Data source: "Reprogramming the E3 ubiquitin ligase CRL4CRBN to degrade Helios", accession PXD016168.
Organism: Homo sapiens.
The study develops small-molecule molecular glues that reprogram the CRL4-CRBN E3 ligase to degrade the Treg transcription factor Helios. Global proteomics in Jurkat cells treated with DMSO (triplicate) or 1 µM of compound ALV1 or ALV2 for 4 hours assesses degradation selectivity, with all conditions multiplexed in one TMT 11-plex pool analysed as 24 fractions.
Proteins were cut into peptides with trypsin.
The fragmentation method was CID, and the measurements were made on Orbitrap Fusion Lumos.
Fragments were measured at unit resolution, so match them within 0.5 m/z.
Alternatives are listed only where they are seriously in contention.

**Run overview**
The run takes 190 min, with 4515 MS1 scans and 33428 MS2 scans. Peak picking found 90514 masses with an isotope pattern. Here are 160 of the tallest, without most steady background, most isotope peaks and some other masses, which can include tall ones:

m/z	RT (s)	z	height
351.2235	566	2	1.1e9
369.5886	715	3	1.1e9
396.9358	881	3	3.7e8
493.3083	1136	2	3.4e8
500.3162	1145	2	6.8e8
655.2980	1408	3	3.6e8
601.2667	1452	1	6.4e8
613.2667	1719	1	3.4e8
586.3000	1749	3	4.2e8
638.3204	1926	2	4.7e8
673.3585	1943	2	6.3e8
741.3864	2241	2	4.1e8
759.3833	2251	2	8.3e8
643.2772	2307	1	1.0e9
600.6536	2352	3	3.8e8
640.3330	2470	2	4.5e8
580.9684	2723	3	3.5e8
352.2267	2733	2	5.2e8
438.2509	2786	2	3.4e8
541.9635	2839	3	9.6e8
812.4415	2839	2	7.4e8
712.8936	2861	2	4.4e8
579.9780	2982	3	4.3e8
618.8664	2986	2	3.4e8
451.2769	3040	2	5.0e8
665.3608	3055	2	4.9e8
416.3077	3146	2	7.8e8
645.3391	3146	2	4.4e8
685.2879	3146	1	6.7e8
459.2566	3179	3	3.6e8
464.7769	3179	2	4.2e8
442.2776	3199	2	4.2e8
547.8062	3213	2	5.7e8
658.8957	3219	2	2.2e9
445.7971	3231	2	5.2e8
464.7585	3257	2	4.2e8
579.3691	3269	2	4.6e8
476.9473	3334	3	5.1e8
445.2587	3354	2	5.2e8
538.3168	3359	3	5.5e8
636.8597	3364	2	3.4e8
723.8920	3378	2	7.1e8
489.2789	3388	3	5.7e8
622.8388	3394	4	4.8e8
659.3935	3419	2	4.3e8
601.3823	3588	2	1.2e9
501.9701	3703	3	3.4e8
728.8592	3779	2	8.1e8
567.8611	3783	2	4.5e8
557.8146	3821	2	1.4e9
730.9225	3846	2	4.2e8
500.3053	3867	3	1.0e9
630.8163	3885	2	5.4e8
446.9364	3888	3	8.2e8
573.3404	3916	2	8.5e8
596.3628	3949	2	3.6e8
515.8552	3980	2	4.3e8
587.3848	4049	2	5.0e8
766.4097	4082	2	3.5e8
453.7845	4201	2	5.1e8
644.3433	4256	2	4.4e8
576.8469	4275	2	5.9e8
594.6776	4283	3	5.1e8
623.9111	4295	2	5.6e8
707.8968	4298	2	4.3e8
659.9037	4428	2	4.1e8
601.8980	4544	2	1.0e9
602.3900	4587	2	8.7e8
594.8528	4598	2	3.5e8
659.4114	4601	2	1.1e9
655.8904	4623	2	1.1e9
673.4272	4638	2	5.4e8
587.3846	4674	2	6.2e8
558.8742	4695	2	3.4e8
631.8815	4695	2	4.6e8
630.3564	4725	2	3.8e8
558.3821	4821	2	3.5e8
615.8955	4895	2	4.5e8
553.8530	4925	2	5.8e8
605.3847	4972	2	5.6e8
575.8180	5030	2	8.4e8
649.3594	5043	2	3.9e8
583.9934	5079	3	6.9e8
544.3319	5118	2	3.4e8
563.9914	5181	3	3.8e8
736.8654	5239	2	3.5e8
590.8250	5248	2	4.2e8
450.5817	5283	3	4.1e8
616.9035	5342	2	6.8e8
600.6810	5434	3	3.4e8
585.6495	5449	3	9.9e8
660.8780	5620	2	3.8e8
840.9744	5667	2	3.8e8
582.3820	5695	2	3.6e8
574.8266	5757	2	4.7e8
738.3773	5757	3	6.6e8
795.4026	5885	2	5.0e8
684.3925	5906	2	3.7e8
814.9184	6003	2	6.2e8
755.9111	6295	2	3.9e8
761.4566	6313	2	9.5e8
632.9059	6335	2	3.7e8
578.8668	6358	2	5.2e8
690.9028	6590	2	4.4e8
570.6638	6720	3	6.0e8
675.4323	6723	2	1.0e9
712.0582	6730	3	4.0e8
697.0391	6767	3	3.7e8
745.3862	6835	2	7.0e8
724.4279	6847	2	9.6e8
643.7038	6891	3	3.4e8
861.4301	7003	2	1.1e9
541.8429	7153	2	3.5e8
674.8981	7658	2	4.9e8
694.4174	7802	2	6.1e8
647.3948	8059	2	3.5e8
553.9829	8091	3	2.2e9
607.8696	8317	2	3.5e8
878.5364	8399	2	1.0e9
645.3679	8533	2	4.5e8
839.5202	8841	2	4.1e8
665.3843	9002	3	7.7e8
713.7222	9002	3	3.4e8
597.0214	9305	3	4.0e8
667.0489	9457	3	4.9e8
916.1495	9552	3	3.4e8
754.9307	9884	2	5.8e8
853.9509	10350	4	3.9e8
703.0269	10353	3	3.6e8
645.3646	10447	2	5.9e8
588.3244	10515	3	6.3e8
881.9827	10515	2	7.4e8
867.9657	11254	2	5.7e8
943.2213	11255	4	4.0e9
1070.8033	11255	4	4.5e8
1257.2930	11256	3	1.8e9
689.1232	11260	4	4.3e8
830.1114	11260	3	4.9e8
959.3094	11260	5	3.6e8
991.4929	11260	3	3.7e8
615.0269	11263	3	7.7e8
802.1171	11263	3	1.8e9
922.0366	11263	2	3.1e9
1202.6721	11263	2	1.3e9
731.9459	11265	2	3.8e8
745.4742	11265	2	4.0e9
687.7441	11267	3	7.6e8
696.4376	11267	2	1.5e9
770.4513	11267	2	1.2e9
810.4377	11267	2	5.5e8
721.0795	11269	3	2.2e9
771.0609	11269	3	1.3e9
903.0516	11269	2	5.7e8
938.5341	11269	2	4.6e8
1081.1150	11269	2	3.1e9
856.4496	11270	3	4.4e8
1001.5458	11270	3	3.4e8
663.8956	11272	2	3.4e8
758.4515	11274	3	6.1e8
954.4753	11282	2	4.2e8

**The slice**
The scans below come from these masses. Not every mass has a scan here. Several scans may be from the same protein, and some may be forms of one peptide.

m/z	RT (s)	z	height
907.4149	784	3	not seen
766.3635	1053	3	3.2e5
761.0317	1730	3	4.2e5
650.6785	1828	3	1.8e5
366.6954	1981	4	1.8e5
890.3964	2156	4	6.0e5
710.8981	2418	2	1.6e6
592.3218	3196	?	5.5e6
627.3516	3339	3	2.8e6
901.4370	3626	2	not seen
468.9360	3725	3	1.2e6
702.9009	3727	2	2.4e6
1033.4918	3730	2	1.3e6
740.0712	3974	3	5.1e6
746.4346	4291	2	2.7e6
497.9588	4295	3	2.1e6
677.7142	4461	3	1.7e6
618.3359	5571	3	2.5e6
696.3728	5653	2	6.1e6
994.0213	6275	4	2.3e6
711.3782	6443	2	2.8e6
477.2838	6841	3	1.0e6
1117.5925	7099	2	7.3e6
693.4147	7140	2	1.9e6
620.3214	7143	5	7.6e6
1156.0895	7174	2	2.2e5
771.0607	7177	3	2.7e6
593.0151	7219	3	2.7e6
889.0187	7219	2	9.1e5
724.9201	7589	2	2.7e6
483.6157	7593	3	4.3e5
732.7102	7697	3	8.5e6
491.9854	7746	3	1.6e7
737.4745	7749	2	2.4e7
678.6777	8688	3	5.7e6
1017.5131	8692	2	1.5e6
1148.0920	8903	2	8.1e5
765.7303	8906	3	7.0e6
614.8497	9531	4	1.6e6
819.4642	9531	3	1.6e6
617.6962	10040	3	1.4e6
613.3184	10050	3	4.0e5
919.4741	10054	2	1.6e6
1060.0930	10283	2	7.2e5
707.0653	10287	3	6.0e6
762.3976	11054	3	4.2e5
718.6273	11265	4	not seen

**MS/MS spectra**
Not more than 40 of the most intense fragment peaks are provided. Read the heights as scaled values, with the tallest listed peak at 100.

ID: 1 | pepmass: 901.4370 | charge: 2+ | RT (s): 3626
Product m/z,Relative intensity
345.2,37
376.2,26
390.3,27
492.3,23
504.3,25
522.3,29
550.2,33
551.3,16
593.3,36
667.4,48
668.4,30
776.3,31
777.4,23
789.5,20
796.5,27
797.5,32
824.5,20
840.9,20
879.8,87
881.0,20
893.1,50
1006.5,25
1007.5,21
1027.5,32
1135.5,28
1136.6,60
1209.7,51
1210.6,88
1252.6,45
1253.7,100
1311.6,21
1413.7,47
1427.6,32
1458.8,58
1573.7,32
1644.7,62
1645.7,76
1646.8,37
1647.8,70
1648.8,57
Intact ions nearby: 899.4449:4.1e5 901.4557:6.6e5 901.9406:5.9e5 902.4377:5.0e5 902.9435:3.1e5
Suggested sequence: (tmt)-C(cam)C(cam)PEMVEYQK(tmt)
Probability correct: 99%
Protein: Pogo transposable element with ZNF domain (POGZ, Q7Z3K3)
What each peak is:
m/z 667.4: y3
m/z 1252.6: y8
m/z 550.2: b2
m/z 776.3: b4
m/z 522.3: a2
m/z 1135.5: b7
m/z 390.3: b1
m/z 796.5: y4
m/z 376.2: y1
m/z 504.3: y2
m/z 1006.5: b6

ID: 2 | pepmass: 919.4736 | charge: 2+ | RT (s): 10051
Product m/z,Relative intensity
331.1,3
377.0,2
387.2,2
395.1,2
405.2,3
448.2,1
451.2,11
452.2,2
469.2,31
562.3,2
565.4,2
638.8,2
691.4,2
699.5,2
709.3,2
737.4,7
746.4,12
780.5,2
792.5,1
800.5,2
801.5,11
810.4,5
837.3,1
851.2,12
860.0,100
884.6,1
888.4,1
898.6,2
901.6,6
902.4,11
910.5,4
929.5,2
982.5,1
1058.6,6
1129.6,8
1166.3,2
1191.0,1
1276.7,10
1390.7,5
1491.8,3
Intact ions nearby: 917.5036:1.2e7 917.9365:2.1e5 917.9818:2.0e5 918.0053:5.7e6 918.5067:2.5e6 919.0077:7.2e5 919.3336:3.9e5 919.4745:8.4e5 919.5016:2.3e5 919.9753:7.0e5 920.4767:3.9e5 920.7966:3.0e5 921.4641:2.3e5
Suggested sequence: (tmt)-IENLTEEAFNTQVT
Probability correct: 90%
Protein: Nardilysin (NRDC, O43847)
What each peak is:
m/z 1276.7: b9
m/z 1129.6: b8
m/z 1058.6: b7
m/z 901.6: a6
m/z 1390.7: b10
m/z 910.5: parent-H2O++
m/z 1491.8: b11
m/z 780.5: y7
m/z 929.5: b6
m/z 709.3: y6
m/z 800.5: b5
m/z 699.5: b4
m/z 562.3: y5
m/z 448.2: y4

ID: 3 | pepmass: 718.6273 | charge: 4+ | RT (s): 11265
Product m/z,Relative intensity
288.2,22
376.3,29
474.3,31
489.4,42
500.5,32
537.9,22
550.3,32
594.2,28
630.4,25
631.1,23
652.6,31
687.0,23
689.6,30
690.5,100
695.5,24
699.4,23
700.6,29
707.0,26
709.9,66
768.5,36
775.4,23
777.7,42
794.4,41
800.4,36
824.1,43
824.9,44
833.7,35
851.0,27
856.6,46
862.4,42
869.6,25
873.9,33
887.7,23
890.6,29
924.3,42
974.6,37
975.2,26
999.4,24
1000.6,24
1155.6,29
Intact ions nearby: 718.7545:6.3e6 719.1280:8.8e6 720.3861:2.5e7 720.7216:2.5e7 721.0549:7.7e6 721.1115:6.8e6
Suggested sequence: (tmt)-EDLLSHTTAELNYGLAHFVNEIR
Probability correct: 90%
Protein: Zinc finger MYM-type protein 2 (ZMYM2, Q9UBW7)
What each peak is:
m/z 777.7: b12++ or y6
m/z 862.4: b21+++
m/z 924.3: y16++
m/z 974.6: y17++
m/z 800.4: y21+++
m/z 768.5: b12-H2O++
m/z 873.9: y15++
m/z 474.3: b2
m/z 700.6: b4
m/z 1155.6: y10
m/z 630.4: y5
m/z 887.7: b14++
m/z 699.4: b17+++
m/z 288.2: y2

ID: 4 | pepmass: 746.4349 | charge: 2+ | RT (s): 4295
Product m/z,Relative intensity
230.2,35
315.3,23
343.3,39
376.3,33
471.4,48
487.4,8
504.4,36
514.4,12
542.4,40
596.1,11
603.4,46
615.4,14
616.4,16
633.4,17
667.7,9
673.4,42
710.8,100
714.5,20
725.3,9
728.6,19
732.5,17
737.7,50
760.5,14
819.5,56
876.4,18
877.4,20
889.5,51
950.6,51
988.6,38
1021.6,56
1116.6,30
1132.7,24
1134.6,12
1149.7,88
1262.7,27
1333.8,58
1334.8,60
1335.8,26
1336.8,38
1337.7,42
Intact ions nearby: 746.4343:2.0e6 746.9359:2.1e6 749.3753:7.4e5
Suggested sequence: (tmt)-IQAMSEVQK(tmt)
Probability correct: 99%
Protein: Protein CBFA2T2 (CBFA2T2, O43439)
What each peak is:
m/z 1149.7: y8
m/z 819.5: y5
m/z 1021.6: y7
m/z 950.6: y6
m/z 889.5: b6
m/z 737.7: parent-H2O++
m/z 471.4: b2
m/z 603.4: y3
m/z 673.4: b4
m/z 542.4: b3
m/z 343.3: b1
m/z 988.6: b7
m/z 504.4: y2
m/z 376.3: y1
m/z 1116.6: b8
m/z 1132.7: y8-NH3
m/z 315.3: a1
m/z 714.5: y4-H2O
m/z 732.5: y4
m/z 760.5: b5
m/z 514.4: a3
m/z 487.4: y2-NH3

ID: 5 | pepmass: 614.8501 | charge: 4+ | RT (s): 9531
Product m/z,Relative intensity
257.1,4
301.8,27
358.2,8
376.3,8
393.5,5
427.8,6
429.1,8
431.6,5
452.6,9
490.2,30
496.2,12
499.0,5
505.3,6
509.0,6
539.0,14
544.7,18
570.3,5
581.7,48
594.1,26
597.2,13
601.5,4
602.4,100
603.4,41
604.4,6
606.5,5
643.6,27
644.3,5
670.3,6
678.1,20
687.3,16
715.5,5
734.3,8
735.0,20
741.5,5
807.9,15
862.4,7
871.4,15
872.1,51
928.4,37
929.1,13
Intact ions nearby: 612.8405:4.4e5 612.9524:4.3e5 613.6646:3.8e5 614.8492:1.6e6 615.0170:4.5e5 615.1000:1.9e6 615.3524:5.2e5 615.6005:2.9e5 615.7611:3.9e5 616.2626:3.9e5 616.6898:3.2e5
Suggested sequence: (tmt)-VHTFAAC(cam)AVVSLQQLPEK(tmt)
Probability correct: 99%
Protein: TATA-binding protein-associated factor 172 (BTAF1, O14981)
What each peak is:
m/z 602.4: y3
m/z 872.1: y14++
m/z 603.4: y3 iso1
m/z 928.4: b15++
m/z 301.8: y3++
m/z 643.6: b10++
m/z 594.1: b9++
m/z 678.1: b11-H2O++
m/z 544.7: b8++
m/z 687.3: b11++
m/z 871.4: b14++
m/z 807.9: b13++
m/z 429.1: b6++
m/z 376.3: y1
m/z 862.4: b14-H2O++
m/z 509.0: b7++
m/z 505.3: y2
m/z 715.5: y4
m/z 393.5: b5++

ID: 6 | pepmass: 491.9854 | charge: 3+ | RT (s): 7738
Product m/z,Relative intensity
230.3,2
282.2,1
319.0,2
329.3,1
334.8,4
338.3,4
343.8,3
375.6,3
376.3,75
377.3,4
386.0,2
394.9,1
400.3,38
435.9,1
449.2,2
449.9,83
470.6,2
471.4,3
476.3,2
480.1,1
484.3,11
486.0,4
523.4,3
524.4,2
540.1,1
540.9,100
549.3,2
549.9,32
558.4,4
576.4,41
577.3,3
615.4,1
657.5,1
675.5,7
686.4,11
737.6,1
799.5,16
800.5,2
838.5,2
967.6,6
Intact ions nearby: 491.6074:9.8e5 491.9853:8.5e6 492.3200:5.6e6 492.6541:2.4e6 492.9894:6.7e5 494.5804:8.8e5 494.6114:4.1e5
Suggested sequence: (tmt)-GQVTALVSLK(tmt)
Probability correct: 99%
Protein: Isoform 2 of BRCA2 and CDKN1A-interacting protein (BCCIP, Q9P287-2)
What each peak is:
m/z 540.9: b9-H2O++
m/z 449.9: b7++
m/z 376.3: y1
m/z 576.4: y3
m/z 400.3: b6++
m/z 549.9: b9++
m/z 799.5: b6
m/z 484.3: b8-H2O++
m/z 686.4: b5
m/z 675.5: y4
m/z 967.6: b8-H2O
m/z 377.3: y1 iso1
m/z 338.3: y4++
m/z 334.8: b5-H2O++
m/z 558.4: y3-H2O
m/z 486.0: parent-H2O+++
m/z 577.3: y3 iso1
m/z 343.8: b5++
m/z 471.4: y2-H2O
m/z 800.5: b6 iso1
m/z 615.4: b4

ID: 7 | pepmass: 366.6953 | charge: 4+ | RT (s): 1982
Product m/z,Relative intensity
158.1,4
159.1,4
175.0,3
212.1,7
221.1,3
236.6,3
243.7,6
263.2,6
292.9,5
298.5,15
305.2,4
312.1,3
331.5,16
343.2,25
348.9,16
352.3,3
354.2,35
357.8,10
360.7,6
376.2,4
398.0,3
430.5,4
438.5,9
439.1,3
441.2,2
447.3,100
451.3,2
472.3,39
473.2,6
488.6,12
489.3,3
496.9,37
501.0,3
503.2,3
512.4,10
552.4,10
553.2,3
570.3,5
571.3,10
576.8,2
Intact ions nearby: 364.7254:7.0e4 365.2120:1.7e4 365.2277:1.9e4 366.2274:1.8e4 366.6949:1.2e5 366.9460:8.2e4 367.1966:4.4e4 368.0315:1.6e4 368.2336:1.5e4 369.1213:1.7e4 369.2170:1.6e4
Suggested sequence: (tmt)-IQ(deam)VWHEEHR
Probability correct: 98%
Protein: Moesin (MSN, P26038)
What each peak is:
m/z 447.3: y6++
m/z 472.3: b2
m/z 496.9: y7++
m/z 354.2: y5++
m/z 343.2: b1
m/z 331.5: y7+++
m/z 298.5: y6+++
m/z 571.3: b3
m/z 552.4: y8-H2O++
m/z 512.4: b6++
m/z 473.2: b2 iso1
m/z 570.3: y4
m/z 175.0: y1
m/z 312.1: y2
m/z 576.8: b7++
m/z 441.2: y3

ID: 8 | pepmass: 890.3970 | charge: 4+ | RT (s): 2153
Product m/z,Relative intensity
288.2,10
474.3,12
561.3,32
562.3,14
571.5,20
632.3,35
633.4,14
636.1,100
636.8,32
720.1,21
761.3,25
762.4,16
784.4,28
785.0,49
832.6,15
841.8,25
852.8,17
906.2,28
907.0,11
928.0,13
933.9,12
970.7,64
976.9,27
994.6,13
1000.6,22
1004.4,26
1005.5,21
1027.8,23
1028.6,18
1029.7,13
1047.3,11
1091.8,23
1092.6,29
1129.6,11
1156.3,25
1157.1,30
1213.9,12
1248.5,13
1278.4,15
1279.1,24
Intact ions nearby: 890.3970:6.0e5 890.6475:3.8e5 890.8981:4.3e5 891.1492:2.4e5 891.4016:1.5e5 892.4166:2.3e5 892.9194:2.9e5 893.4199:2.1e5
Suggested sequence: (tmt)-TAM(ox)STPHVAEPAENEQDEQDEN(deam)GAEASADLR
Probability correct: 20%
Alternatives: (tmt)-TAM(ox)STPHVAEPAEN(deam)EQDEQDENGAEASADLR (confidence 15%)
The peaks do not settle the modification site.
Protein: Moesin (MSN, P26038), if the peptide is right
What each peak is (top candidate):
m/z 636.1: b10++
m/z 632.3: y6
m/z 561.3: y5
m/z 906.2: b15++
m/z 784.4: b13++
m/z 1004.4: y10
m/z 761.3: y7
m/z 1156.3: b19++
m/z 1027.8: b17++
m/z 720.1: b12++
m/z 1005.5: y10 iso1
m/z 571.5: b9++
m/z 762.4: y7 iso1
m/z 1278.4: b21++
m/z 832.6: y8 or b14-H2O++
m/z 562.3: y5 iso1
m/z 633.4: y6 iso1
m/z 1248.5: y12
m/z 1213.9: b20++
m/z 474.3: y4
m/z 288.2: y2

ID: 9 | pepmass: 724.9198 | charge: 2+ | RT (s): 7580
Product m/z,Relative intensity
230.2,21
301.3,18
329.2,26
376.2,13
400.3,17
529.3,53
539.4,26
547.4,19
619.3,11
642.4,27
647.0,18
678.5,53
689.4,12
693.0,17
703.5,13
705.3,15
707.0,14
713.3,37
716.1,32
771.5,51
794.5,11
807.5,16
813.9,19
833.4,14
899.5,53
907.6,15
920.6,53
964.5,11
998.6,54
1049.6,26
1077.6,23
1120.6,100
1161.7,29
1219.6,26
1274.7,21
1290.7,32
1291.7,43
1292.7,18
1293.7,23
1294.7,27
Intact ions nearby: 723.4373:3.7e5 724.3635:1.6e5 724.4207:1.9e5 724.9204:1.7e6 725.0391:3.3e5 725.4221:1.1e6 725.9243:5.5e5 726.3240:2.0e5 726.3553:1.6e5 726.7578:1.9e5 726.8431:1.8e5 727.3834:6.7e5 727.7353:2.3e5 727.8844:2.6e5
Suggested sequence: (tmt)-VAQ(deam)LEQVYIR
Probability correct: 99%
Protein: Small nuclear ribonucleoprotein Sm D3 (SNRPD3, P62318)
What each peak is:
m/z 1120.6: y9
m/z 998.6: b7
m/z 529.3: b3
m/z 920.6: y7
m/z 678.5: y5
m/z 899.5: b6
m/z 771.5: b5
m/z 716.1: parent-H2O++
m/z 1161.7: b8
m/z 642.4: b4
m/z 329.2: b1
m/z 1049.6: y8
m/z 1274.7: b9
m/z 301.3: a1
m/z 400.3: b2
m/z 807.5: y6

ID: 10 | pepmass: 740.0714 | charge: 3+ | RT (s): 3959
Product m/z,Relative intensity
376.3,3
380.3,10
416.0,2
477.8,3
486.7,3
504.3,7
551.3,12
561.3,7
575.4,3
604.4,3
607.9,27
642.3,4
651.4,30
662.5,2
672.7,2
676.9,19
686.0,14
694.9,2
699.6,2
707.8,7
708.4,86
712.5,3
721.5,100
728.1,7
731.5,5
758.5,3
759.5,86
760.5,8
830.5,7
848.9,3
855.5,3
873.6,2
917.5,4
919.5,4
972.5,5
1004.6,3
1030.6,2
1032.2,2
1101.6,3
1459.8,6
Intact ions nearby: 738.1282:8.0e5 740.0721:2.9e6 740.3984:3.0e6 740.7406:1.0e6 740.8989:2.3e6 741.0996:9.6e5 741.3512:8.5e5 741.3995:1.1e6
Suggested sequence: (tmt)-SSEAPATVELSSAPSAQK(tmt)
Probability correct: 99%
Protein: Transcription factor E2F7 (E2F7, Q96AV8)
What each peak is:
m/z 721.5: b13-H2O++
m/z 759.5: y5
m/z 651.4: b11++
m/z 607.9: b10++
m/z 686.0: b12-H2O++
m/z 551.3: b9++
m/z 380.3: y5++
m/z 760.5: y5 iso1
m/z 830.5: y6
m/z 504.3: y2
m/z 1459.8: b13
m/z 972.5: b8
m/z 917.5: y7
m/z 642.3: b11-H2O++
m/z 604.4: b4
m/z 855.5: b7-H2O
m/z 575.4: y3
m/z 848.9: b16-H2O++
m/z 1101.6: b9
m/z 1004.6: y8
m/z 662.5: y4
m/z 416.0: y6++
m/z 873.6: b7

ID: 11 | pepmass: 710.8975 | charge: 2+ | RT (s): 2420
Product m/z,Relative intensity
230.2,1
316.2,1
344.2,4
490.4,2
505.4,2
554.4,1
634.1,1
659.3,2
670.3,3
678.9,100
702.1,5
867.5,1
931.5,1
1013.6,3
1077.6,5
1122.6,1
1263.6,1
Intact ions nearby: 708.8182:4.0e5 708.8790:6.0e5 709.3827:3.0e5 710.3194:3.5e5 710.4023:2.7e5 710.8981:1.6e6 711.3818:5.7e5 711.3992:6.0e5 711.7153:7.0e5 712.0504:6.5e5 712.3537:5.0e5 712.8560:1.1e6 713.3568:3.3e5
Suggested sequence: (tmt)-NPLTM(ox)ENK(tmt)
Probability correct: 90%
Protein: Zinc finger MYM-type protein 2 (ZMYM2, Q9UBW7)
What each peak is:
m/z 1077.6: y7
m/z 702.1: parent-H2O++
m/z 344.2: b1
m/z 490.4: y2
m/z 867.5: y5
m/z 931.5: b6
m/z 316.2: a1
m/z 554.4: b3

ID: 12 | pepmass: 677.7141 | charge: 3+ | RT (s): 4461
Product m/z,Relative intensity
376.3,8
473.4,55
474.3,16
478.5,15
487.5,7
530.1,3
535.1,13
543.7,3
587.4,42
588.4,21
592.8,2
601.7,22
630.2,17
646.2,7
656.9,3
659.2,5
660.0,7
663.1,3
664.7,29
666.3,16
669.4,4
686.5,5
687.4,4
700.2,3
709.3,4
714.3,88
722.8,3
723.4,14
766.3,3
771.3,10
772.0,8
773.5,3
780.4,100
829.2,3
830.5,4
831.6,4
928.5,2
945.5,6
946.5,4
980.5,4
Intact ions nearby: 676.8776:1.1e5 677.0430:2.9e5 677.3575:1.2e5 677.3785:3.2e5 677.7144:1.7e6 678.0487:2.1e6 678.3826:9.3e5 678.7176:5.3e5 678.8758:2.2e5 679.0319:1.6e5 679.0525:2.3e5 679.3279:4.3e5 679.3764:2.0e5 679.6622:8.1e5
Suggested sequence: (tmt)-HGLTYATIDGSVNPK(tmt)
Probability correct: 99%
Protein: Transcription termination factor 2 (TTF2, Q9UNY4)
What each peak is:
m/z 780.4: b13++
m/z 473.4: y2
m/z 587.4: y3
m/z 601.7: b9++
m/z 588.4: y3 iso1
m/z 630.2: b10++
m/z 474.3: y2 iso1
m/z 478.5: b7-H2O++
m/z 535.1: b8-H2O++
m/z 771.3: b13-H2O++ or b13-NH3++
m/z 376.3: y1
m/z 487.5: b7++
m/z 945.5: y7
m/z 686.5: y4
m/z 830.5: y6
m/z 946.5: y7 iso1
m/z 773.5: y5
m/z 530.1: y8++
m/z 928.5: y7-NH3

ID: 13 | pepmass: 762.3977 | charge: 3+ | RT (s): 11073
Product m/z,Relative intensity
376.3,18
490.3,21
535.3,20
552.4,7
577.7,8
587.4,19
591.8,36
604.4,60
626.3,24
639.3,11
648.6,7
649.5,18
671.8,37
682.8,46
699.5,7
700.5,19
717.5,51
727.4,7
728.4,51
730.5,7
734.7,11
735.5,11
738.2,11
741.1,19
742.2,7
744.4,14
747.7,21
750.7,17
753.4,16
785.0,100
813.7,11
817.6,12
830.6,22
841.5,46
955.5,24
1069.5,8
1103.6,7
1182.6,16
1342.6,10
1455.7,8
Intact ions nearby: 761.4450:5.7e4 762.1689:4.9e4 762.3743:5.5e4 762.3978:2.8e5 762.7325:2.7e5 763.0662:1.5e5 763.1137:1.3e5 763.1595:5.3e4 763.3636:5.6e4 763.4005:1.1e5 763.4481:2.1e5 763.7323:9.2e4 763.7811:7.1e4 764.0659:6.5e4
Suggested sequence: (tmt)-MDYPEM(ox)GLC(cam)IIINNK(tmt)
Probability correct: 80%
Alternatives: (tmt)-M(ox)DYPEMGLC(cam)IIINNK(tmt) (confidence 20%)
The peaks do not settle the modification site.
Protein: Caspase-3 (CASP3, P42574)
What each peak is (top candidate):
m/z 785.0: b11++
m/z 604.4: y3
m/z 717.5: y4
m/z 728.4: b10++
m/z 841.5: b12++
m/z 671.8: b9++
m/z 591.8: b8++
m/z 955.5: b14++
m/z 830.6: y5
m/z 490.3: y2
m/z 535.3: b7++
m/z 700.5: y4-NH3
m/z 587.4: y3-NH3
m/z 376.3: y1
m/z 1182.6: b8
m/z 639.3: b3
m/z 1342.6: b9
m/z 1455.7: b10
m/z 1069.5: b7
m/z 1103.6: y7
m/z 552.4: y7++
m/z 699.5: y4-H2O

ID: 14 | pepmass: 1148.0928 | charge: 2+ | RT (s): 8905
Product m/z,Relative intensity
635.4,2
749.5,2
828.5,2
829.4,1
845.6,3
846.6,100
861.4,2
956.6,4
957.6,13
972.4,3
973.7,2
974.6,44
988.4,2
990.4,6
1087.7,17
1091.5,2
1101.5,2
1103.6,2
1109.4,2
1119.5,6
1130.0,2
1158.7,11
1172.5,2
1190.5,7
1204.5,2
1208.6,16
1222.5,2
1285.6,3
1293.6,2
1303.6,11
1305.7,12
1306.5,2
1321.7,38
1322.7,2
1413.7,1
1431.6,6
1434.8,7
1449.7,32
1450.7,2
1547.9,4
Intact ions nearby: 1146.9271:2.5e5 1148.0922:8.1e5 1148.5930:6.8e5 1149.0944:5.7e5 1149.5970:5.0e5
Suggested sequence: VTTMDAELEFAIQPNTTGK(tmt)
Probability correct: 99%
Protein: Moesin (MSN, P26038) (or a close relative)
What each peak is:
m/z 846.6: y6
m/z 974.6: y7
m/z 1321.7: b12
m/z 1449.7: b13
m/z 1087.7: y8
m/z 1208.6: b11
m/z 957.6: y7-NH3
m/z 1305.7: y10
m/z 1303.6: b12-H2O
m/z 1158.7: y9
m/z 1434.8: y11
m/z 1190.5: b11-H2O
m/z 990.4: b9
m/z 1119.5: b10-H2O
m/z 1431.6: b13-H2O
m/z 956.6: y7-H2O
m/z 1547.9: y12
m/z 972.4: b9-H2O
m/z 1450.7: b13 iso1
m/z 861.4: b8
m/z 1322.7: b12 iso1
m/z 749.5: y5
m/z 635.4: y4

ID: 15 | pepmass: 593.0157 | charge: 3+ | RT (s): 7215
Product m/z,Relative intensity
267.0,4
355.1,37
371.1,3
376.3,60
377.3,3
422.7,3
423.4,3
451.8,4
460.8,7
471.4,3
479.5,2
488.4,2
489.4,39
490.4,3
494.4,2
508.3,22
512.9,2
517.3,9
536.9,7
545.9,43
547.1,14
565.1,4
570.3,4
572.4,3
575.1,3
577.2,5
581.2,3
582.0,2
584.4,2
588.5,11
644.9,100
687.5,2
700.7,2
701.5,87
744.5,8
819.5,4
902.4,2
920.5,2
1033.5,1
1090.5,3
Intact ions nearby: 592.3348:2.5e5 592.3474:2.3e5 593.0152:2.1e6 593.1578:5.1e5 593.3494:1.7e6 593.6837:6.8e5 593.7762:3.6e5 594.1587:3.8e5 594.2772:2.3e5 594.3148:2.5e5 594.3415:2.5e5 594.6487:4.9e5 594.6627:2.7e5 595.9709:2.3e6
Suggested sequence: (tmt)-ETC(cam)AQTLGVVLK(tmt)
Probability correct: 99%
Protein: TATA-binding protein-associated factor 172 (BTAF1, O14981)
What each peak is:
m/z 644.9: b10++
m/z 701.5: b11++
m/z 376.3: y1
m/z 545.9: b8++
m/z 489.4: y2
m/z 508.3: b7-H2O++
m/z 588.5: y3
m/z 517.3: b7++
m/z 744.5: y5
m/z 536.9: b8-H2O++
m/z 460.8: b6++
m/z 451.8: b6-H2O++
m/z 819.5: b5
m/z 1090.5: b8
m/z 377.3: y1 iso1
m/z 490.4: y2 iso1
m/z 687.5: y4
m/z 920.5: b6
m/z 1033.5: b7

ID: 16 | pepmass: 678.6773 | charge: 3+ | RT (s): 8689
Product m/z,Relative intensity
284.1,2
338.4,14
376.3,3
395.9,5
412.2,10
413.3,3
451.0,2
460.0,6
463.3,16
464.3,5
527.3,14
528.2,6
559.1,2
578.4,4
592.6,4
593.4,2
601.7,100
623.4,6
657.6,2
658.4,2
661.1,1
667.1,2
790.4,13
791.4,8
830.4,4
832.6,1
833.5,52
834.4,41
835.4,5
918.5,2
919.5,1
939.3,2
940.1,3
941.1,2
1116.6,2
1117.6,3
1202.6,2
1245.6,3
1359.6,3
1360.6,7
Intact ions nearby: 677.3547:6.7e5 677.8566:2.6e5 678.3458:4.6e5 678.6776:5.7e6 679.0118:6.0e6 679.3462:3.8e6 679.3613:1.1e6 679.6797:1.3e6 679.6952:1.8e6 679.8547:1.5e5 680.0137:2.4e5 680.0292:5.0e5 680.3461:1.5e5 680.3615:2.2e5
Suggested sequence: (tmt)-WC(cam)GSIPWQDPDSK(tmt)
Probability correct: 99%
Protein: Transcription termination factor 2 (TTF2, Q9UNY4)
What each peak is:
m/z 601.7: y8++
m/z 833.5: b5
m/z 463.3: y2
m/z 338.4: y4++
m/z 790.4: y5
m/z 791.4: y5 iso1
m/z 460.0: y6++
m/z 464.3: y2 iso1
m/z 395.9: y5++
m/z 578.4: y3
m/z 376.3: y1
m/z 1359.6: b9
m/z 1116.6: b7
m/z 918.5: y6
m/z 919.5: y6 iso1

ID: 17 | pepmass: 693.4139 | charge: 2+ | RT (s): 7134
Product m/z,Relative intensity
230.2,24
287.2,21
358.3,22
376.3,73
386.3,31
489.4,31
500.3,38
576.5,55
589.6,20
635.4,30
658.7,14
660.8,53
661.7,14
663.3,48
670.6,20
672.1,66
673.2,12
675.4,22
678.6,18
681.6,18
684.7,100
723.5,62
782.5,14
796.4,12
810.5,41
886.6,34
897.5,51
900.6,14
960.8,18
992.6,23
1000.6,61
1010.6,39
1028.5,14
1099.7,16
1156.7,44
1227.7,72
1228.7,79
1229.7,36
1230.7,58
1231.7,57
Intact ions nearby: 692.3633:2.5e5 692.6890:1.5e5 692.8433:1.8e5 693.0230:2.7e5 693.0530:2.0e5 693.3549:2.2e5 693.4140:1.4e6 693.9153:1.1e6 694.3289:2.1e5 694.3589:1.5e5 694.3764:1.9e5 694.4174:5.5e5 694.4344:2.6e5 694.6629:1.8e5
Suggested sequence: (tmt)-GVNYFSIK(tmt)
Probability correct: 99%
Protein: Moesin (MSN, P26038)
What each peak is:
m/z 684.7: parent-H2O++
m/z 376.3: y1
m/z 723.5: y4
m/z 1000.6: y6
m/z 576.5: y3
m/z 897.5: b6
m/z 663.3: b4
m/z 810.5: b5
m/z 1010.6: b7
m/z 500.3: b3
m/z 886.6: y5
m/z 386.3: b2
m/z 489.4: y2
m/z 992.6: b7-H2O
m/z 358.3: a2 or y1-H2O
m/z 287.2: b1
m/z 1099.7: y7
m/z 782.5: a5

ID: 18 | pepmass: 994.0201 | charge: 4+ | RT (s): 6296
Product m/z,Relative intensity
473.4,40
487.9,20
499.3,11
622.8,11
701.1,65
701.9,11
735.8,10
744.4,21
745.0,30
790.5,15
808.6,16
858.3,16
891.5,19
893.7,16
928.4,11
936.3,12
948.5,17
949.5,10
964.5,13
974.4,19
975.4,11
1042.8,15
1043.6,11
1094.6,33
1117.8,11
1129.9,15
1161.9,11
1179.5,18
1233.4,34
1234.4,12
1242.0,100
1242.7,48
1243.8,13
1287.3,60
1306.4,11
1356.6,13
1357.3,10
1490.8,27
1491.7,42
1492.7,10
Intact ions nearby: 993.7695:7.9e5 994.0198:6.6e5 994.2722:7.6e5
Suggested sequence: (tmt)-STPSTSTTPTATQPTSLGQ(deam)LAVQSPGQSNQTTNPK(tmt)
Probability correct: 35%
Alternatives: (tmt)-STPSTSTTPTATQPTSLGQLAVQSPGQSNQTTNPK(tmt) with an M+1 precursor (confidence 25%); (tmt)-STPSTSTTPTATQPTSLGQLAVQSPGQSNQTTN(deam)PK(tmt) (confidence 10%); (tmt)-STPSTSTTPTATQ(deam)PTSLGQLAVQSPGQSNQTTNPK(tmt) (confidence 10%)
Protein: Pogo transposable element with ZNF domain (POGZ, Q7Z3K3), if the peptide is right
What each peak is (top candidate):
m/z 1242.0: y22++
m/z 701.1: y11++
m/z 1287.3: b24++
m/z 1491.7: y27++
m/z 473.4: y2
m/z 1233.4: y22-H2O++
m/z 1094.6: b20++
m/z 1490.8: b13
m/z 744.4: y12++
m/z 974.4: b8-H2O
m/z 891.5: b7
m/z 1179.5: b22++
m/z 808.6: y13++
m/z 893.7: y15++
m/z 790.5: b6
m/z 1356.6: y24++
m/z 964.5: b18-H2O++ or a8
m/z 936.3: b17-H2O++
m/z 975.4: b8-H2O iso1
m/z 1306.4: y23++

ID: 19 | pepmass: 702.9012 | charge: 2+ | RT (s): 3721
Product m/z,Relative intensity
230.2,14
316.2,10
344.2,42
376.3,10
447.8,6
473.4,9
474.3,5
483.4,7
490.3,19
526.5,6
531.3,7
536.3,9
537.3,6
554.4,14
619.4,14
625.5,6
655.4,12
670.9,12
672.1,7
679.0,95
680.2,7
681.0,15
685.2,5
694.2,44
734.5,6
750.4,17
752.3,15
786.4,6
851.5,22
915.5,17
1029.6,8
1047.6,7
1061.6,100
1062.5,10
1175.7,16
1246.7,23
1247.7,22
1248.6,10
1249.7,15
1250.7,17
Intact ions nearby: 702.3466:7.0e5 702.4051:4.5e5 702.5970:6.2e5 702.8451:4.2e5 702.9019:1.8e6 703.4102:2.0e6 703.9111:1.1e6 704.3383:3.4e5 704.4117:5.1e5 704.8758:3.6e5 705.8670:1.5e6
Compared with scan 11, this peptide measures about 15.99 Da lighter. Recurring here: that scan's b1, b3 and y2. Moved by the same mass: that scan's b6 to 915.5, y5 to 851.5, y7 to 1061.6.
Suggested sequence: (tmt)-NPLTMENK(tmt)
Probability correct: 99%
Protein: Zinc finger MYM-type protein 2 (ZMYM2, Q9UBW7)
What each peak is:
m/z 1061.6: y7
m/z 694.2: parent-H2O++
m/z 344.2: b1
m/z 851.5: y5
m/z 490.3: y2
m/z 750.4: y4
m/z 915.5: b6
m/z 619.4: y3
m/z 554.4: b3
m/z 655.4: b4
m/z 316.2: a1
m/z 376.3: y1
m/z 1062.5: y7 iso1
m/z 473.4: y2-NH3
m/z 536.3: b3-H2O
m/z 1029.6: b7
m/z 531.3: y7++
m/z 786.4: b5
m/z 526.5: a3

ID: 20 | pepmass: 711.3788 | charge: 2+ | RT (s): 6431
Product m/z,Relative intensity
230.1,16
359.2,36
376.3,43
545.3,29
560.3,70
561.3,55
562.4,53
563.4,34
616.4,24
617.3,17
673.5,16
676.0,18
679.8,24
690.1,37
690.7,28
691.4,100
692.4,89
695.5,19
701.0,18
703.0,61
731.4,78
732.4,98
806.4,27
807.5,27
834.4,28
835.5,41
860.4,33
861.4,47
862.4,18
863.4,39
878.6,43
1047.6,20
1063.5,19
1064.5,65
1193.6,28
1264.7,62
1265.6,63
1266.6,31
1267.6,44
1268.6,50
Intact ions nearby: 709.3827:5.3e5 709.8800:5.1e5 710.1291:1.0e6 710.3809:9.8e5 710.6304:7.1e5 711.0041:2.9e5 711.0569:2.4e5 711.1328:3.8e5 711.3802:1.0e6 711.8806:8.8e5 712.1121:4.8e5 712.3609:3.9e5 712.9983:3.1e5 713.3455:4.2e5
Suggested sequence: (tmt)-EWADEWK(tmt)
Probability correct: 99%
Protein: Protein CBFA2T2 (CBFA2T2, O43439)
What each peak is:
m/z 691.4: y3
m/z 731.4: b4
m/z 562.4: y2
m/z 376.3: y1
m/z 359.2: b1
m/z 860.4: b5
m/z 545.3: b2
m/z 806.4: y4
m/z 616.4: b3
m/z 1063.5: y6
m/z 673.5: y3-H2O

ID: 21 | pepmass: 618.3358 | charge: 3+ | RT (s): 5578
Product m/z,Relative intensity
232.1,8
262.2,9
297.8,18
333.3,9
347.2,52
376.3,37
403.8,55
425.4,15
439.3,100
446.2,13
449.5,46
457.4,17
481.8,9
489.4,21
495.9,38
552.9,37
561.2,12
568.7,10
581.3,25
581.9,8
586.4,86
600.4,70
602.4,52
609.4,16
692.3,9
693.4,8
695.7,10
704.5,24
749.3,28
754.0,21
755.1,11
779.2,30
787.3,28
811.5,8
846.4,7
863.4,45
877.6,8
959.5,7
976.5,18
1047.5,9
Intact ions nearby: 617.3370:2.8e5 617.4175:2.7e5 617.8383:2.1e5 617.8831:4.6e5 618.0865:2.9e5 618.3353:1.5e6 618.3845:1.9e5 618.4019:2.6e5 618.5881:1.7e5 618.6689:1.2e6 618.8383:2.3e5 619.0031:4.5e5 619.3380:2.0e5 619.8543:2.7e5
Suggested sequence: (tmt)-VGHAVLAINGMDVN(deam)GR
Probability correct: 90%
Protein: Trafficking protein particle complex subunit 4 (TRAPPC4, Q9Y296)
What each peak is:
m/z 439.3: b7++
m/z 403.8: b6++
m/z 347.2: y3
m/z 863.4: y8
m/z 495.9: b8++
m/z 552.9: b9++
m/z 749.3: y7
m/z 581.3: b10++ or y11++
m/z 704.5: b12++
m/z 754.0: b13++ or y15-H2O++
m/z 297.8: b4++
m/z 976.5: y9
m/z 446.2: y4
m/z 561.2: y5
m/z 1047.5: y10
m/z 692.3: y6
m/z 262.2: b3++
m/z 232.1: y2
m/z 811.5: b14++
m/z 877.6: b7
m/z 959.5: y9-NH3
m/z 846.4: y8-NH3

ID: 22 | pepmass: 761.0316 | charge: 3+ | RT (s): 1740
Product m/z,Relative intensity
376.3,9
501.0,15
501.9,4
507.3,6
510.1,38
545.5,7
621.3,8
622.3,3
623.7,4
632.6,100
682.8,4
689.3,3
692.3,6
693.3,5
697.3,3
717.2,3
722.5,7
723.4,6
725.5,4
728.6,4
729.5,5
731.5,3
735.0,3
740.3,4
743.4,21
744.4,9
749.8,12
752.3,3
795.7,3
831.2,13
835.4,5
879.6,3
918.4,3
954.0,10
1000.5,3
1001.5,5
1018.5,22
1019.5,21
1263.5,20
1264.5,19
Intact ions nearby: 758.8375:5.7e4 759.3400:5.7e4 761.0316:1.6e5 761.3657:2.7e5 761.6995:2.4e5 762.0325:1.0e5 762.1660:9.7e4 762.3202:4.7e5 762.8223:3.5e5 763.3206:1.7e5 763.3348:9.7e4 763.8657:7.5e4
Suggested sequence: (tmt)-STNC(cam)PEC(cam)NAPAQTNMK(tmt)
Probability correct: 99%
Protein: Zinc finger protein ZPR1 (ZPR1, O75312)
What each peak is:
m/z 632.6: b9++
m/z 510.1: y7++
m/z 1018.5: y7
m/z 1263.5: b9
m/z 1264.5: b9 iso1
m/z 831.2: b13++
m/z 376.3: y1
m/z 621.3: y3
m/z 545.5: y8++
m/z 722.5: y4
m/z 507.3: y2
m/z 692.3: b4
m/z 1001.5: y7-NH3
m/z 682.8: y10++
m/z 1000.5: y7-H2O
m/z 918.4: b6
m/z 622.3: y3 iso1

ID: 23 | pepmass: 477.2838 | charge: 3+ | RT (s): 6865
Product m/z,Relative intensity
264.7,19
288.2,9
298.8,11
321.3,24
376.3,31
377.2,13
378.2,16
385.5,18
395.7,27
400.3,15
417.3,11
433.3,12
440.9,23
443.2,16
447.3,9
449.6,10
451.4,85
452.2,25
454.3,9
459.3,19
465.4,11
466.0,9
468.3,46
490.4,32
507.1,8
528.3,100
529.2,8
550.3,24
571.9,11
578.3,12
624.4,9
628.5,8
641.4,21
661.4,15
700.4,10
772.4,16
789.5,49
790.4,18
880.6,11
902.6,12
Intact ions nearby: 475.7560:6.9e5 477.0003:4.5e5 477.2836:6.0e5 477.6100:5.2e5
Suggested sequence: (tmt)-VAQLE(-h2o)QVYIR
Probability correct: 90%
Protein: Small nuclear ribonucleoprotein Sm D3 (SNRPD3, P62318)
What each peak is:
m/z 528.3: b3
m/z 451.4: y3
m/z 789.5: y6
m/z 490.4: b7++
m/z 395.7: y6++
m/z 452.2: y3 iso1
m/z 550.3: y4
m/z 440.9: b6++
m/z 641.4: b4
m/z 790.4: y6 iso1
m/z 400.3: b2
m/z 902.6: y7
m/z 433.3: y3-H2O
m/z 880.6: b6
m/z 571.9: b8++
m/z 288.2: y2
m/z 624.4: b4-NH3
m/z 628.5: b9++
m/z 529.2: b3 iso1

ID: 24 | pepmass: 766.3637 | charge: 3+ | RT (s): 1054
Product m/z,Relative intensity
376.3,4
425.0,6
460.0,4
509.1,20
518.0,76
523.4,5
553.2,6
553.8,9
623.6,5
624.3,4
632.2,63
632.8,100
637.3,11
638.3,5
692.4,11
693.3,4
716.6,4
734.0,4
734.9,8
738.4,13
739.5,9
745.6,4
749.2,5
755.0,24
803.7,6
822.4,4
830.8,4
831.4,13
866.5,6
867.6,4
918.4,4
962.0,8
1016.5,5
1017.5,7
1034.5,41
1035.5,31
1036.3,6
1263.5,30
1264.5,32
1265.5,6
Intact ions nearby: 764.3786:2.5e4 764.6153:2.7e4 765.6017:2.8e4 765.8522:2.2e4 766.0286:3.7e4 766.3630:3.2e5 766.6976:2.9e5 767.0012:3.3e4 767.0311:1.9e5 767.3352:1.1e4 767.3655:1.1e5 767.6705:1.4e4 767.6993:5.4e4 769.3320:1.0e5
Relative to scan 22, this peptide measures about 16.00 Da heavier. Recurring here: that scan's b4, b6, b9, b9++, b13++ and y1. Shifted by that mass, divided by the ion's charge: scan 22's y2 to 523.4, y3 to 637.3, y4 to 738.4, y7 to 1034.5, y7++ to 518.0.
Suggested sequence: (tmt)-STNC(cam)PEC(cam)NAPAQTNM(ox)K(tmt)
Probability correct: 99%
Protein: Zinc finger protein ZPR1 (ZPR1, O75312)
What each peak is:
m/z 518.0: y7++
m/z 632.2: b9++
m/z 1034.5: y7
m/z 1035.5: y7 iso1
m/z 1263.5: b9
m/z 755.0: y11++
m/z 738.4: y4
m/z 637.3: y3
m/z 692.4: b4
m/z 1017.5: y7-NH3
m/z 553.2: y8++
m/z 866.5: y5
m/z 1016.5: y7-H2O
m/z 638.3: y3 iso1
m/z 523.4: y2
m/z 376.3: y1
m/z 918.4: b6
m/z 693.3: b4 iso1
m/z 830.8: b13++

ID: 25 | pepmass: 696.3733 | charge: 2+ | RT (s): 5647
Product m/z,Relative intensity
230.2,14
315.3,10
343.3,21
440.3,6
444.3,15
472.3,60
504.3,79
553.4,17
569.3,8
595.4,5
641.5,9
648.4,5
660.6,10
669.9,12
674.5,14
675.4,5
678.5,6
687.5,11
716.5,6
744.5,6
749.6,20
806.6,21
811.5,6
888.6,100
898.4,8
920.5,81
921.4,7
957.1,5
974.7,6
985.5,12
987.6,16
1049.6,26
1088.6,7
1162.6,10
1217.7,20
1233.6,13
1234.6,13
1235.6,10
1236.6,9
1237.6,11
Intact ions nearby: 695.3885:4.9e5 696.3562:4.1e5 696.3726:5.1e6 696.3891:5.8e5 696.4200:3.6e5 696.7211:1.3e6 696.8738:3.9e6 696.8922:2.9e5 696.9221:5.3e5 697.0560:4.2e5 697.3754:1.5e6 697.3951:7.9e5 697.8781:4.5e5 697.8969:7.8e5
Suggested sequence: (tmt)-LEPFGDVTER
Probability correct: 99%
Protein: Polypeptide N-acetylgalactosaminyltransferase 12 (GALNT12, Q8IXK2)
What each peak is:
m/z 888.6: b6
m/z 920.5: y8
m/z 504.3: y4
m/z 472.3: b2
m/z 1049.6: y9
m/z 343.3: b1
m/z 1217.7: b9
m/z 987.6: b7
m/z 444.3: a2
m/z 687.5: parent-H2O++
m/z 315.3: a1
m/z 569.3: b3
m/z 1088.6: b8
m/z 921.4: y8 iso1
m/z 716.5: b4

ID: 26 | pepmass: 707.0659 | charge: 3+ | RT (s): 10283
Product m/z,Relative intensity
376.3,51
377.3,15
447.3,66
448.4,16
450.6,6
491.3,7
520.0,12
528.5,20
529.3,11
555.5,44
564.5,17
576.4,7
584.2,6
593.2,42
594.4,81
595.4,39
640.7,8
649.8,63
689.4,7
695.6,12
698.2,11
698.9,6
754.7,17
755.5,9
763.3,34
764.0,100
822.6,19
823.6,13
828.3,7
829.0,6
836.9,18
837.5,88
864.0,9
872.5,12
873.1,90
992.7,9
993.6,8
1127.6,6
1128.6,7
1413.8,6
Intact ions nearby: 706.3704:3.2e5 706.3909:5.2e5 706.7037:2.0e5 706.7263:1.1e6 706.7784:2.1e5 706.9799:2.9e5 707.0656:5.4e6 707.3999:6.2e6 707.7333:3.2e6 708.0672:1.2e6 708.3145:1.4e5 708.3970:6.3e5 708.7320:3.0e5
Suggested sequence: (tmt)-ALNPESNTAGLDIFAK(tmt)
Probability correct: 90%
Protein: Chloride intracellular channel protein 1 (CLIC1, O00299)
What each peak is:
m/z 594.4: y3
m/z 447.3: y2
m/z 649.8: b11++
m/z 376.3: y1
m/z 555.5: b9-H2O++
m/z 593.2: b10++
m/z 595.4: y3 iso1
m/z 763.3: b13++
m/z 528.5: b3
m/z 822.6: y5
m/z 836.9: b14++
m/z 754.7: b13-H2O++
m/z 564.5: b9++
m/z 448.4: y2 iso1
m/z 377.3: y1 iso1
m/z 872.5: b15++
m/z 520.0: b8-H2O++
m/z 698.2: b12-H2O++
m/z 992.7: y7
m/z 640.7: b11-H2O++
m/z 576.4: y3-H2O
m/z 689.4: y4-H2O
m/z 1127.6: b9

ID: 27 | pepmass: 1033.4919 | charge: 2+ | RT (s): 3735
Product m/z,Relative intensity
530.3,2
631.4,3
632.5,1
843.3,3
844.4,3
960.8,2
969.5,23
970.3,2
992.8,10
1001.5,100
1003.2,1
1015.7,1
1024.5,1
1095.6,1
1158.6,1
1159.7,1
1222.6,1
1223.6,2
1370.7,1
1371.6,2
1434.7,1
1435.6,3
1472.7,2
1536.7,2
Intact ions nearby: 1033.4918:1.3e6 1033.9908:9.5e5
Suggested sequence: not identified

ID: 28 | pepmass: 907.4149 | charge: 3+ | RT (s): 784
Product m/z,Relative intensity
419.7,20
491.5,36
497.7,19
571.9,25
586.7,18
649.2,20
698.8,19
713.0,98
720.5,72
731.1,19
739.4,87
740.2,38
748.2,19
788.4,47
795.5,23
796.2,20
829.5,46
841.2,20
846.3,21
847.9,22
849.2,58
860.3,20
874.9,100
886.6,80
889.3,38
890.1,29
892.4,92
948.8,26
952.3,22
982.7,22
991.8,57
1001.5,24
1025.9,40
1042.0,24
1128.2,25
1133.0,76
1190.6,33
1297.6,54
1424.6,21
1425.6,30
Suggested sequence: (tmt)-AVGGGSHADEGQEPAGC(cam)GDPQGGQPR
Probability correct: 90%
Protein: Protein KRBA1 (KRBA1, A5PL33)
What each peak is:
m/z 713.0: b13++
m/z 739.4: y7
m/z 991.8: b19++
m/z 740.2: y7 iso1
m/z 491.5: b9++
m/z 1425.6: y14
m/z 1128.2: y11
m/z 795.5: b7
m/z 1424.6: b13
m/z 649.2: y13++

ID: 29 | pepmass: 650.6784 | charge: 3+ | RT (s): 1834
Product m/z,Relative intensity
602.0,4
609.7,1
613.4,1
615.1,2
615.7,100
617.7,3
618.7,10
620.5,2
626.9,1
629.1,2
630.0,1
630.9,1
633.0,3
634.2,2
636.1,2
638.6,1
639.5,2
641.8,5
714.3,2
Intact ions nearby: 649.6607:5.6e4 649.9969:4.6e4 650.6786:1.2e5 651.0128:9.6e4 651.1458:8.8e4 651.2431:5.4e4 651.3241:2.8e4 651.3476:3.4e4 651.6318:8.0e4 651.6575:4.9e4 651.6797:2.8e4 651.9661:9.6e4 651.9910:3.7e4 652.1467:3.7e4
Suggested sequence: unidentified

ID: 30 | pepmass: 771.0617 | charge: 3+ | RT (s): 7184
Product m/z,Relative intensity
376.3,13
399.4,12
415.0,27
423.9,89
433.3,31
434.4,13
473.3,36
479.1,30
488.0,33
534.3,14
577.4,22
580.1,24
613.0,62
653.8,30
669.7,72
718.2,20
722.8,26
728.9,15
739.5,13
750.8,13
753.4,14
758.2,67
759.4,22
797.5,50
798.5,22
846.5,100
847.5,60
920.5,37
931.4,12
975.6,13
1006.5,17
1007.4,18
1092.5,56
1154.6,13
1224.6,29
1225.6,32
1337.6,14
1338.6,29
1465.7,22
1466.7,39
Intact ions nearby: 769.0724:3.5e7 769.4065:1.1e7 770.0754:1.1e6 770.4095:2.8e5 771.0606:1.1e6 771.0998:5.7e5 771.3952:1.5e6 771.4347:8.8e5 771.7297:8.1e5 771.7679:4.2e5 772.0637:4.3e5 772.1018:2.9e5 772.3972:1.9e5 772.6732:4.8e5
Relative to scan 14, this peptide measures about 15.99 Da heavier. Shared peaks include that scan's y6. Shifted by that mass: that scan's b9 to 1006.5, b11 to 1224.6, b12 to 1337.6, b13 to 1465.7.
Suggested sequence: VTTM(ox)DAELEFAIQPNTTGK(tmt)
Probability correct: 99%
Protein: Moesin (MSN, P26038) (or a close relative)
What each peak is:
m/z 846.5: y6
m/z 423.9: y6++
m/z 669.7: b12++
m/z 613.0: b11++
m/z 847.5: y6 iso1
m/z 488.0: y7++
m/z 433.3: y2
m/z 653.8: y10++
m/z 1224.6: b11
m/z 580.1: y9++
m/z 577.4: b10++
m/z 1465.7: b13
m/z 718.2: y11++
m/z 1006.5: b9
m/z 1337.6: b12
m/z 534.3: y3
m/z 376.3: y1

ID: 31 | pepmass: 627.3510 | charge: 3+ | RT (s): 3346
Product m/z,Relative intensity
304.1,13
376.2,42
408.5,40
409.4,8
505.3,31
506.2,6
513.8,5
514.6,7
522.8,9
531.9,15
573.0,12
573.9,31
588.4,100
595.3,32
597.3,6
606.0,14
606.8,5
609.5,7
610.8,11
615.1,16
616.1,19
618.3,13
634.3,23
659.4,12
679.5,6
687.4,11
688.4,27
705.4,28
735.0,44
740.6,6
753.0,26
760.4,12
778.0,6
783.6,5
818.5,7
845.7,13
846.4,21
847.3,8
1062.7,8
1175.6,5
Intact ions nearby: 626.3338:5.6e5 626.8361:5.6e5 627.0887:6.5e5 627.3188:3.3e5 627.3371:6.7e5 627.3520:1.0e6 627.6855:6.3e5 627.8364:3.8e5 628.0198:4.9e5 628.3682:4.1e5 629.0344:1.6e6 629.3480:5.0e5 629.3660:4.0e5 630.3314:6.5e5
Suggested sequence: (tmt)-QTSLTSSQLAEEK(tmt)
Probability correct: 99%
Protein: Angiomotin-like protein 1 (AMOTL1, Q8IY63)
What each peak is:
m/z 588.4: b9++
m/z 376.2: y1
m/z 505.3: y2
m/z 705.4: y4
m/z 688.4: b11++ or y4-NH3
m/z 753.0: b12++ or y12-H2O++
m/z 634.3: y3
m/z 615.1: b10-H2O++
m/z 531.9: b8++
m/z 760.4: b5
m/z 659.4: b4
m/z 687.4: y4-H2O
m/z 522.8: b8-H2O++
m/z 1062.7: b8
m/z 818.5: y5
m/z 679.5: b11-H2O++
m/z 506.2: y2 iso1
m/z 1175.6: b9

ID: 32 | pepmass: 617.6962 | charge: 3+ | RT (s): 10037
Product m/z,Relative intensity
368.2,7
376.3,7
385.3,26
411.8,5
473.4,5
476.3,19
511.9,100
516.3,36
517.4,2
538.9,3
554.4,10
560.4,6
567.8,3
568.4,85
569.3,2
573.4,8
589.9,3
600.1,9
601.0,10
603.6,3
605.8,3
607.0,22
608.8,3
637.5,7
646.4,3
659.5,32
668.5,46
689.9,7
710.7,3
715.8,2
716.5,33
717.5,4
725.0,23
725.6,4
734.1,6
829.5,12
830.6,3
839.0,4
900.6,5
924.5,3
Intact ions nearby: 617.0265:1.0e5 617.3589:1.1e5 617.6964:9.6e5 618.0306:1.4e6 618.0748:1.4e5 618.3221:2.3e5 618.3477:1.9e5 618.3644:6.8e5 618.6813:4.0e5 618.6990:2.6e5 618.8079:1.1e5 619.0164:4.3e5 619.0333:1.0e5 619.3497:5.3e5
Suggested sequence: (tmt)-LHSLAAEALVTMPIR
Probability correct: 99%
Protein: Zinc finger protein 507 (ZNF507, Q8TCN5)
What each peak is:
m/z 511.9: b8++
m/z 568.4: b9++
m/z 668.5: b11++
m/z 516.3: y4
m/z 716.5: y6
m/z 659.5: b11-H2O++
m/z 385.3: y3
m/z 725.0: b12-H2O++
m/z 476.3: b7++
m/z 829.5: y7
m/z 376.3: b5++
m/z 368.2: y3-NH3
m/z 734.1: b12++
m/z 900.6: y8
m/z 411.8: b6++
m/z 839.0: b14++
m/z 717.5: y6 iso1
m/z 830.6: y7 iso1
m/z 517.4: y4 iso1

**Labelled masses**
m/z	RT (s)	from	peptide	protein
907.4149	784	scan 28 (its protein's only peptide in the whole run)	(tmt)-AVGGGSHADEGQEPAGC(cam)GDPQGGQPR	KRBA1 (rests on one peptide)
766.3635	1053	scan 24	(tmt)-STNC(cam)PEC(cam)NAPAQTNM(ox)K(tmt)	ZPR1
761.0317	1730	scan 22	(tmt)-STNC(cam)PEC(cam)NAPAQTNMK(tmt)	ZPR1
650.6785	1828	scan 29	unknown	-
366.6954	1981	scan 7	(tmt)-IQ(deam)VWHEEHR	MSN
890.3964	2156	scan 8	(tmt)-TAM(ox)STPHVAEPAENEQDEQDEN(deam)GAEASADLR (only a guess)	MSN, if the peptide is right
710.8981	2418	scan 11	(tmt)-NPLTM(ox)ENK(tmt)	ZMYM2
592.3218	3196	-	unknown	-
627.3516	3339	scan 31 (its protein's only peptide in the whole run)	(tmt)-QTSLTSSQLAEEK(tmt)	AMOTL1 (rests on one peptide)
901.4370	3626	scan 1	(tmt)-C(cam)C(cam)PEMVEYQK(tmt)	POGZ
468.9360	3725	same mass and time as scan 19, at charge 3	(tmt)-NPLTMENK(tmt)	ZMYM2
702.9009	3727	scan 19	(tmt)-NPLTMENK(tmt)	ZMYM2
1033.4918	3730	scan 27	unknown	-
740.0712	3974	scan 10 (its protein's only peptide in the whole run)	(tmt)-SSEAPATVELSSAPSAQK(tmt)	E2F7 (rests on one peptide)
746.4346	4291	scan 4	(tmt)-IQAMSEVQK(tmt)	CBFA2T2
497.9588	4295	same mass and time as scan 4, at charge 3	(tmt)-IQAMSEVQK(tmt)	CBFA2T2
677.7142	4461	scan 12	(tmt)-HGLTYATIDGSVNPK(tmt)	TTF2
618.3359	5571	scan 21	(tmt)-VGHAVLAINGMDVN(deam)GR	TRAPPC4
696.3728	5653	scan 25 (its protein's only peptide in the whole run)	(tmt)-LEPFGDVTER	GALNT12 (rests on one peptide)
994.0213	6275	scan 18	(tmt)-STPSTSTTPTATQPTSLGQ(deam)LAVQSPGQSNQTTNPK(tmt) (only a guess)	POGZ, if the peptide is right
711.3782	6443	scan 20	(tmt)-EWADEWK(tmt)	CBFA2T2
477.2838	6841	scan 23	(tmt)-VAQLE(-h2o)QVYIR	SNRPD3
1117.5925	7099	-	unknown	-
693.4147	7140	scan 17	(tmt)-GVNYFSIK(tmt)	MSN
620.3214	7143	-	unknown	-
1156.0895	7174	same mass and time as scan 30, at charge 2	VTTM(ox)DAELEFAIQPNTTGK(tmt)	MSN (or a close relative)
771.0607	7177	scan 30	VTTM(ox)DAELEFAIQPNTTGK(tmt)	MSN (or a close relative)
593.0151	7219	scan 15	(tmt)-ETC(cam)AQTLGVVLK(tmt)	BTAF1
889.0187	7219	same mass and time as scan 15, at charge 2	(tmt)-ETC(cam)AQTLGVVLK(tmt)	BTAF1
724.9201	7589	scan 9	(tmt)-VAQ(deam)LEQVYIR	SNRPD3
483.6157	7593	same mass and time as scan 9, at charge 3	(tmt)-VAQ(deam)LEQVYIR	SNRPD3
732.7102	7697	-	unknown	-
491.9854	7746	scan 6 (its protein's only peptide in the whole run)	(tmt)-GQVTALVSLK(tmt)	BCCIP (rests on one peptide)
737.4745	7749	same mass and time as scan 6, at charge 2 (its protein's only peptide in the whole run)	(tmt)-GQVTALVSLK(tmt)	BCCIP (rests on one peptide)
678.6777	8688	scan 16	(tmt)-WC(cam)GSIPWQDPDSK(tmt)	TTF2
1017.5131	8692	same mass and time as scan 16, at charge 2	(tmt)-WC(cam)GSIPWQDPDSK(tmt)	TTF2
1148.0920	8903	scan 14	VTTMDAELEFAIQPNTTGK(tmt)	MSN (or a close relative)
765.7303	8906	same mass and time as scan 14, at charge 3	VTTMDAELEFAIQPNTTGK(tmt)	MSN (or a close relative)
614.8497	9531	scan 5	(tmt)-VHTFAAC(cam)AVVSLQQLPEK(tmt)	BTAF1
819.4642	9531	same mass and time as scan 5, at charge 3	(tmt)-VHTFAAC(cam)AVVSLQQLPEK(tmt)	BTAF1
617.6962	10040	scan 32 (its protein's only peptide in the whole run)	(tmt)-LHSLAAEALVTMPIR	ZNF507 (rests on one peptide)
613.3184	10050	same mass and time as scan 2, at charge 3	(tmt)-IENLTEEAFNTQVT	NRDC
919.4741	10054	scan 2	(tmt)-IENLTEEAFNTQVT	NRDC
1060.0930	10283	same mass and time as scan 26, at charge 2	(tmt)-ALNPESNTAGLDIFAK(tmt)	CLIC1
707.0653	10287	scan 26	(tmt)-ALNPESNTAGLDIFAK(tmt)	CLIC1
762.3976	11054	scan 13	(tmt)-MDYPEM(ox)GLC(cam)IIINNK(tmt) (site uncertain)	CASP3
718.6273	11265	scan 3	(tmt)-EDLLSHTTAELNYGLAHFVNEIR	ZMYM2

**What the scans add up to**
- Scans 3, 11 and 19: 2 peptides of Zinc finger MYM-type protein 2 (ZMYM2, Q9UBW7). These scans cover residues 1108-1130 and 1250-1257 of its 1377 residues.
- Scans 4 and 20: 2 peptides of Protein CBFA2T2 (CBFA2T2, O43439). These scans cover residues 343-349 and 450-458 of its 604 residues.
- Scans 5 and 15: 2 peptides of TATA-binding protein-associated factor 172 (BTAF1, O14981). These scans cover residues 369-380 and 856-873 of its 1849 residues.
- Scans 7, 14, 17 and 30: 3 peptides of Moesin (MSN, P26038). These scans cover residues 9-27, 172-180 and 202-209 of its 577 residues. 1 of the peptides could also come from a close relative. Scan 8 may belong here too.
- Scans 12 and 16: 2 peptides of Transcription termination factor 2 (TTF2, Q9UNY4). These scans cover residues 88-100 and 1032-1046 of its 1162 residues.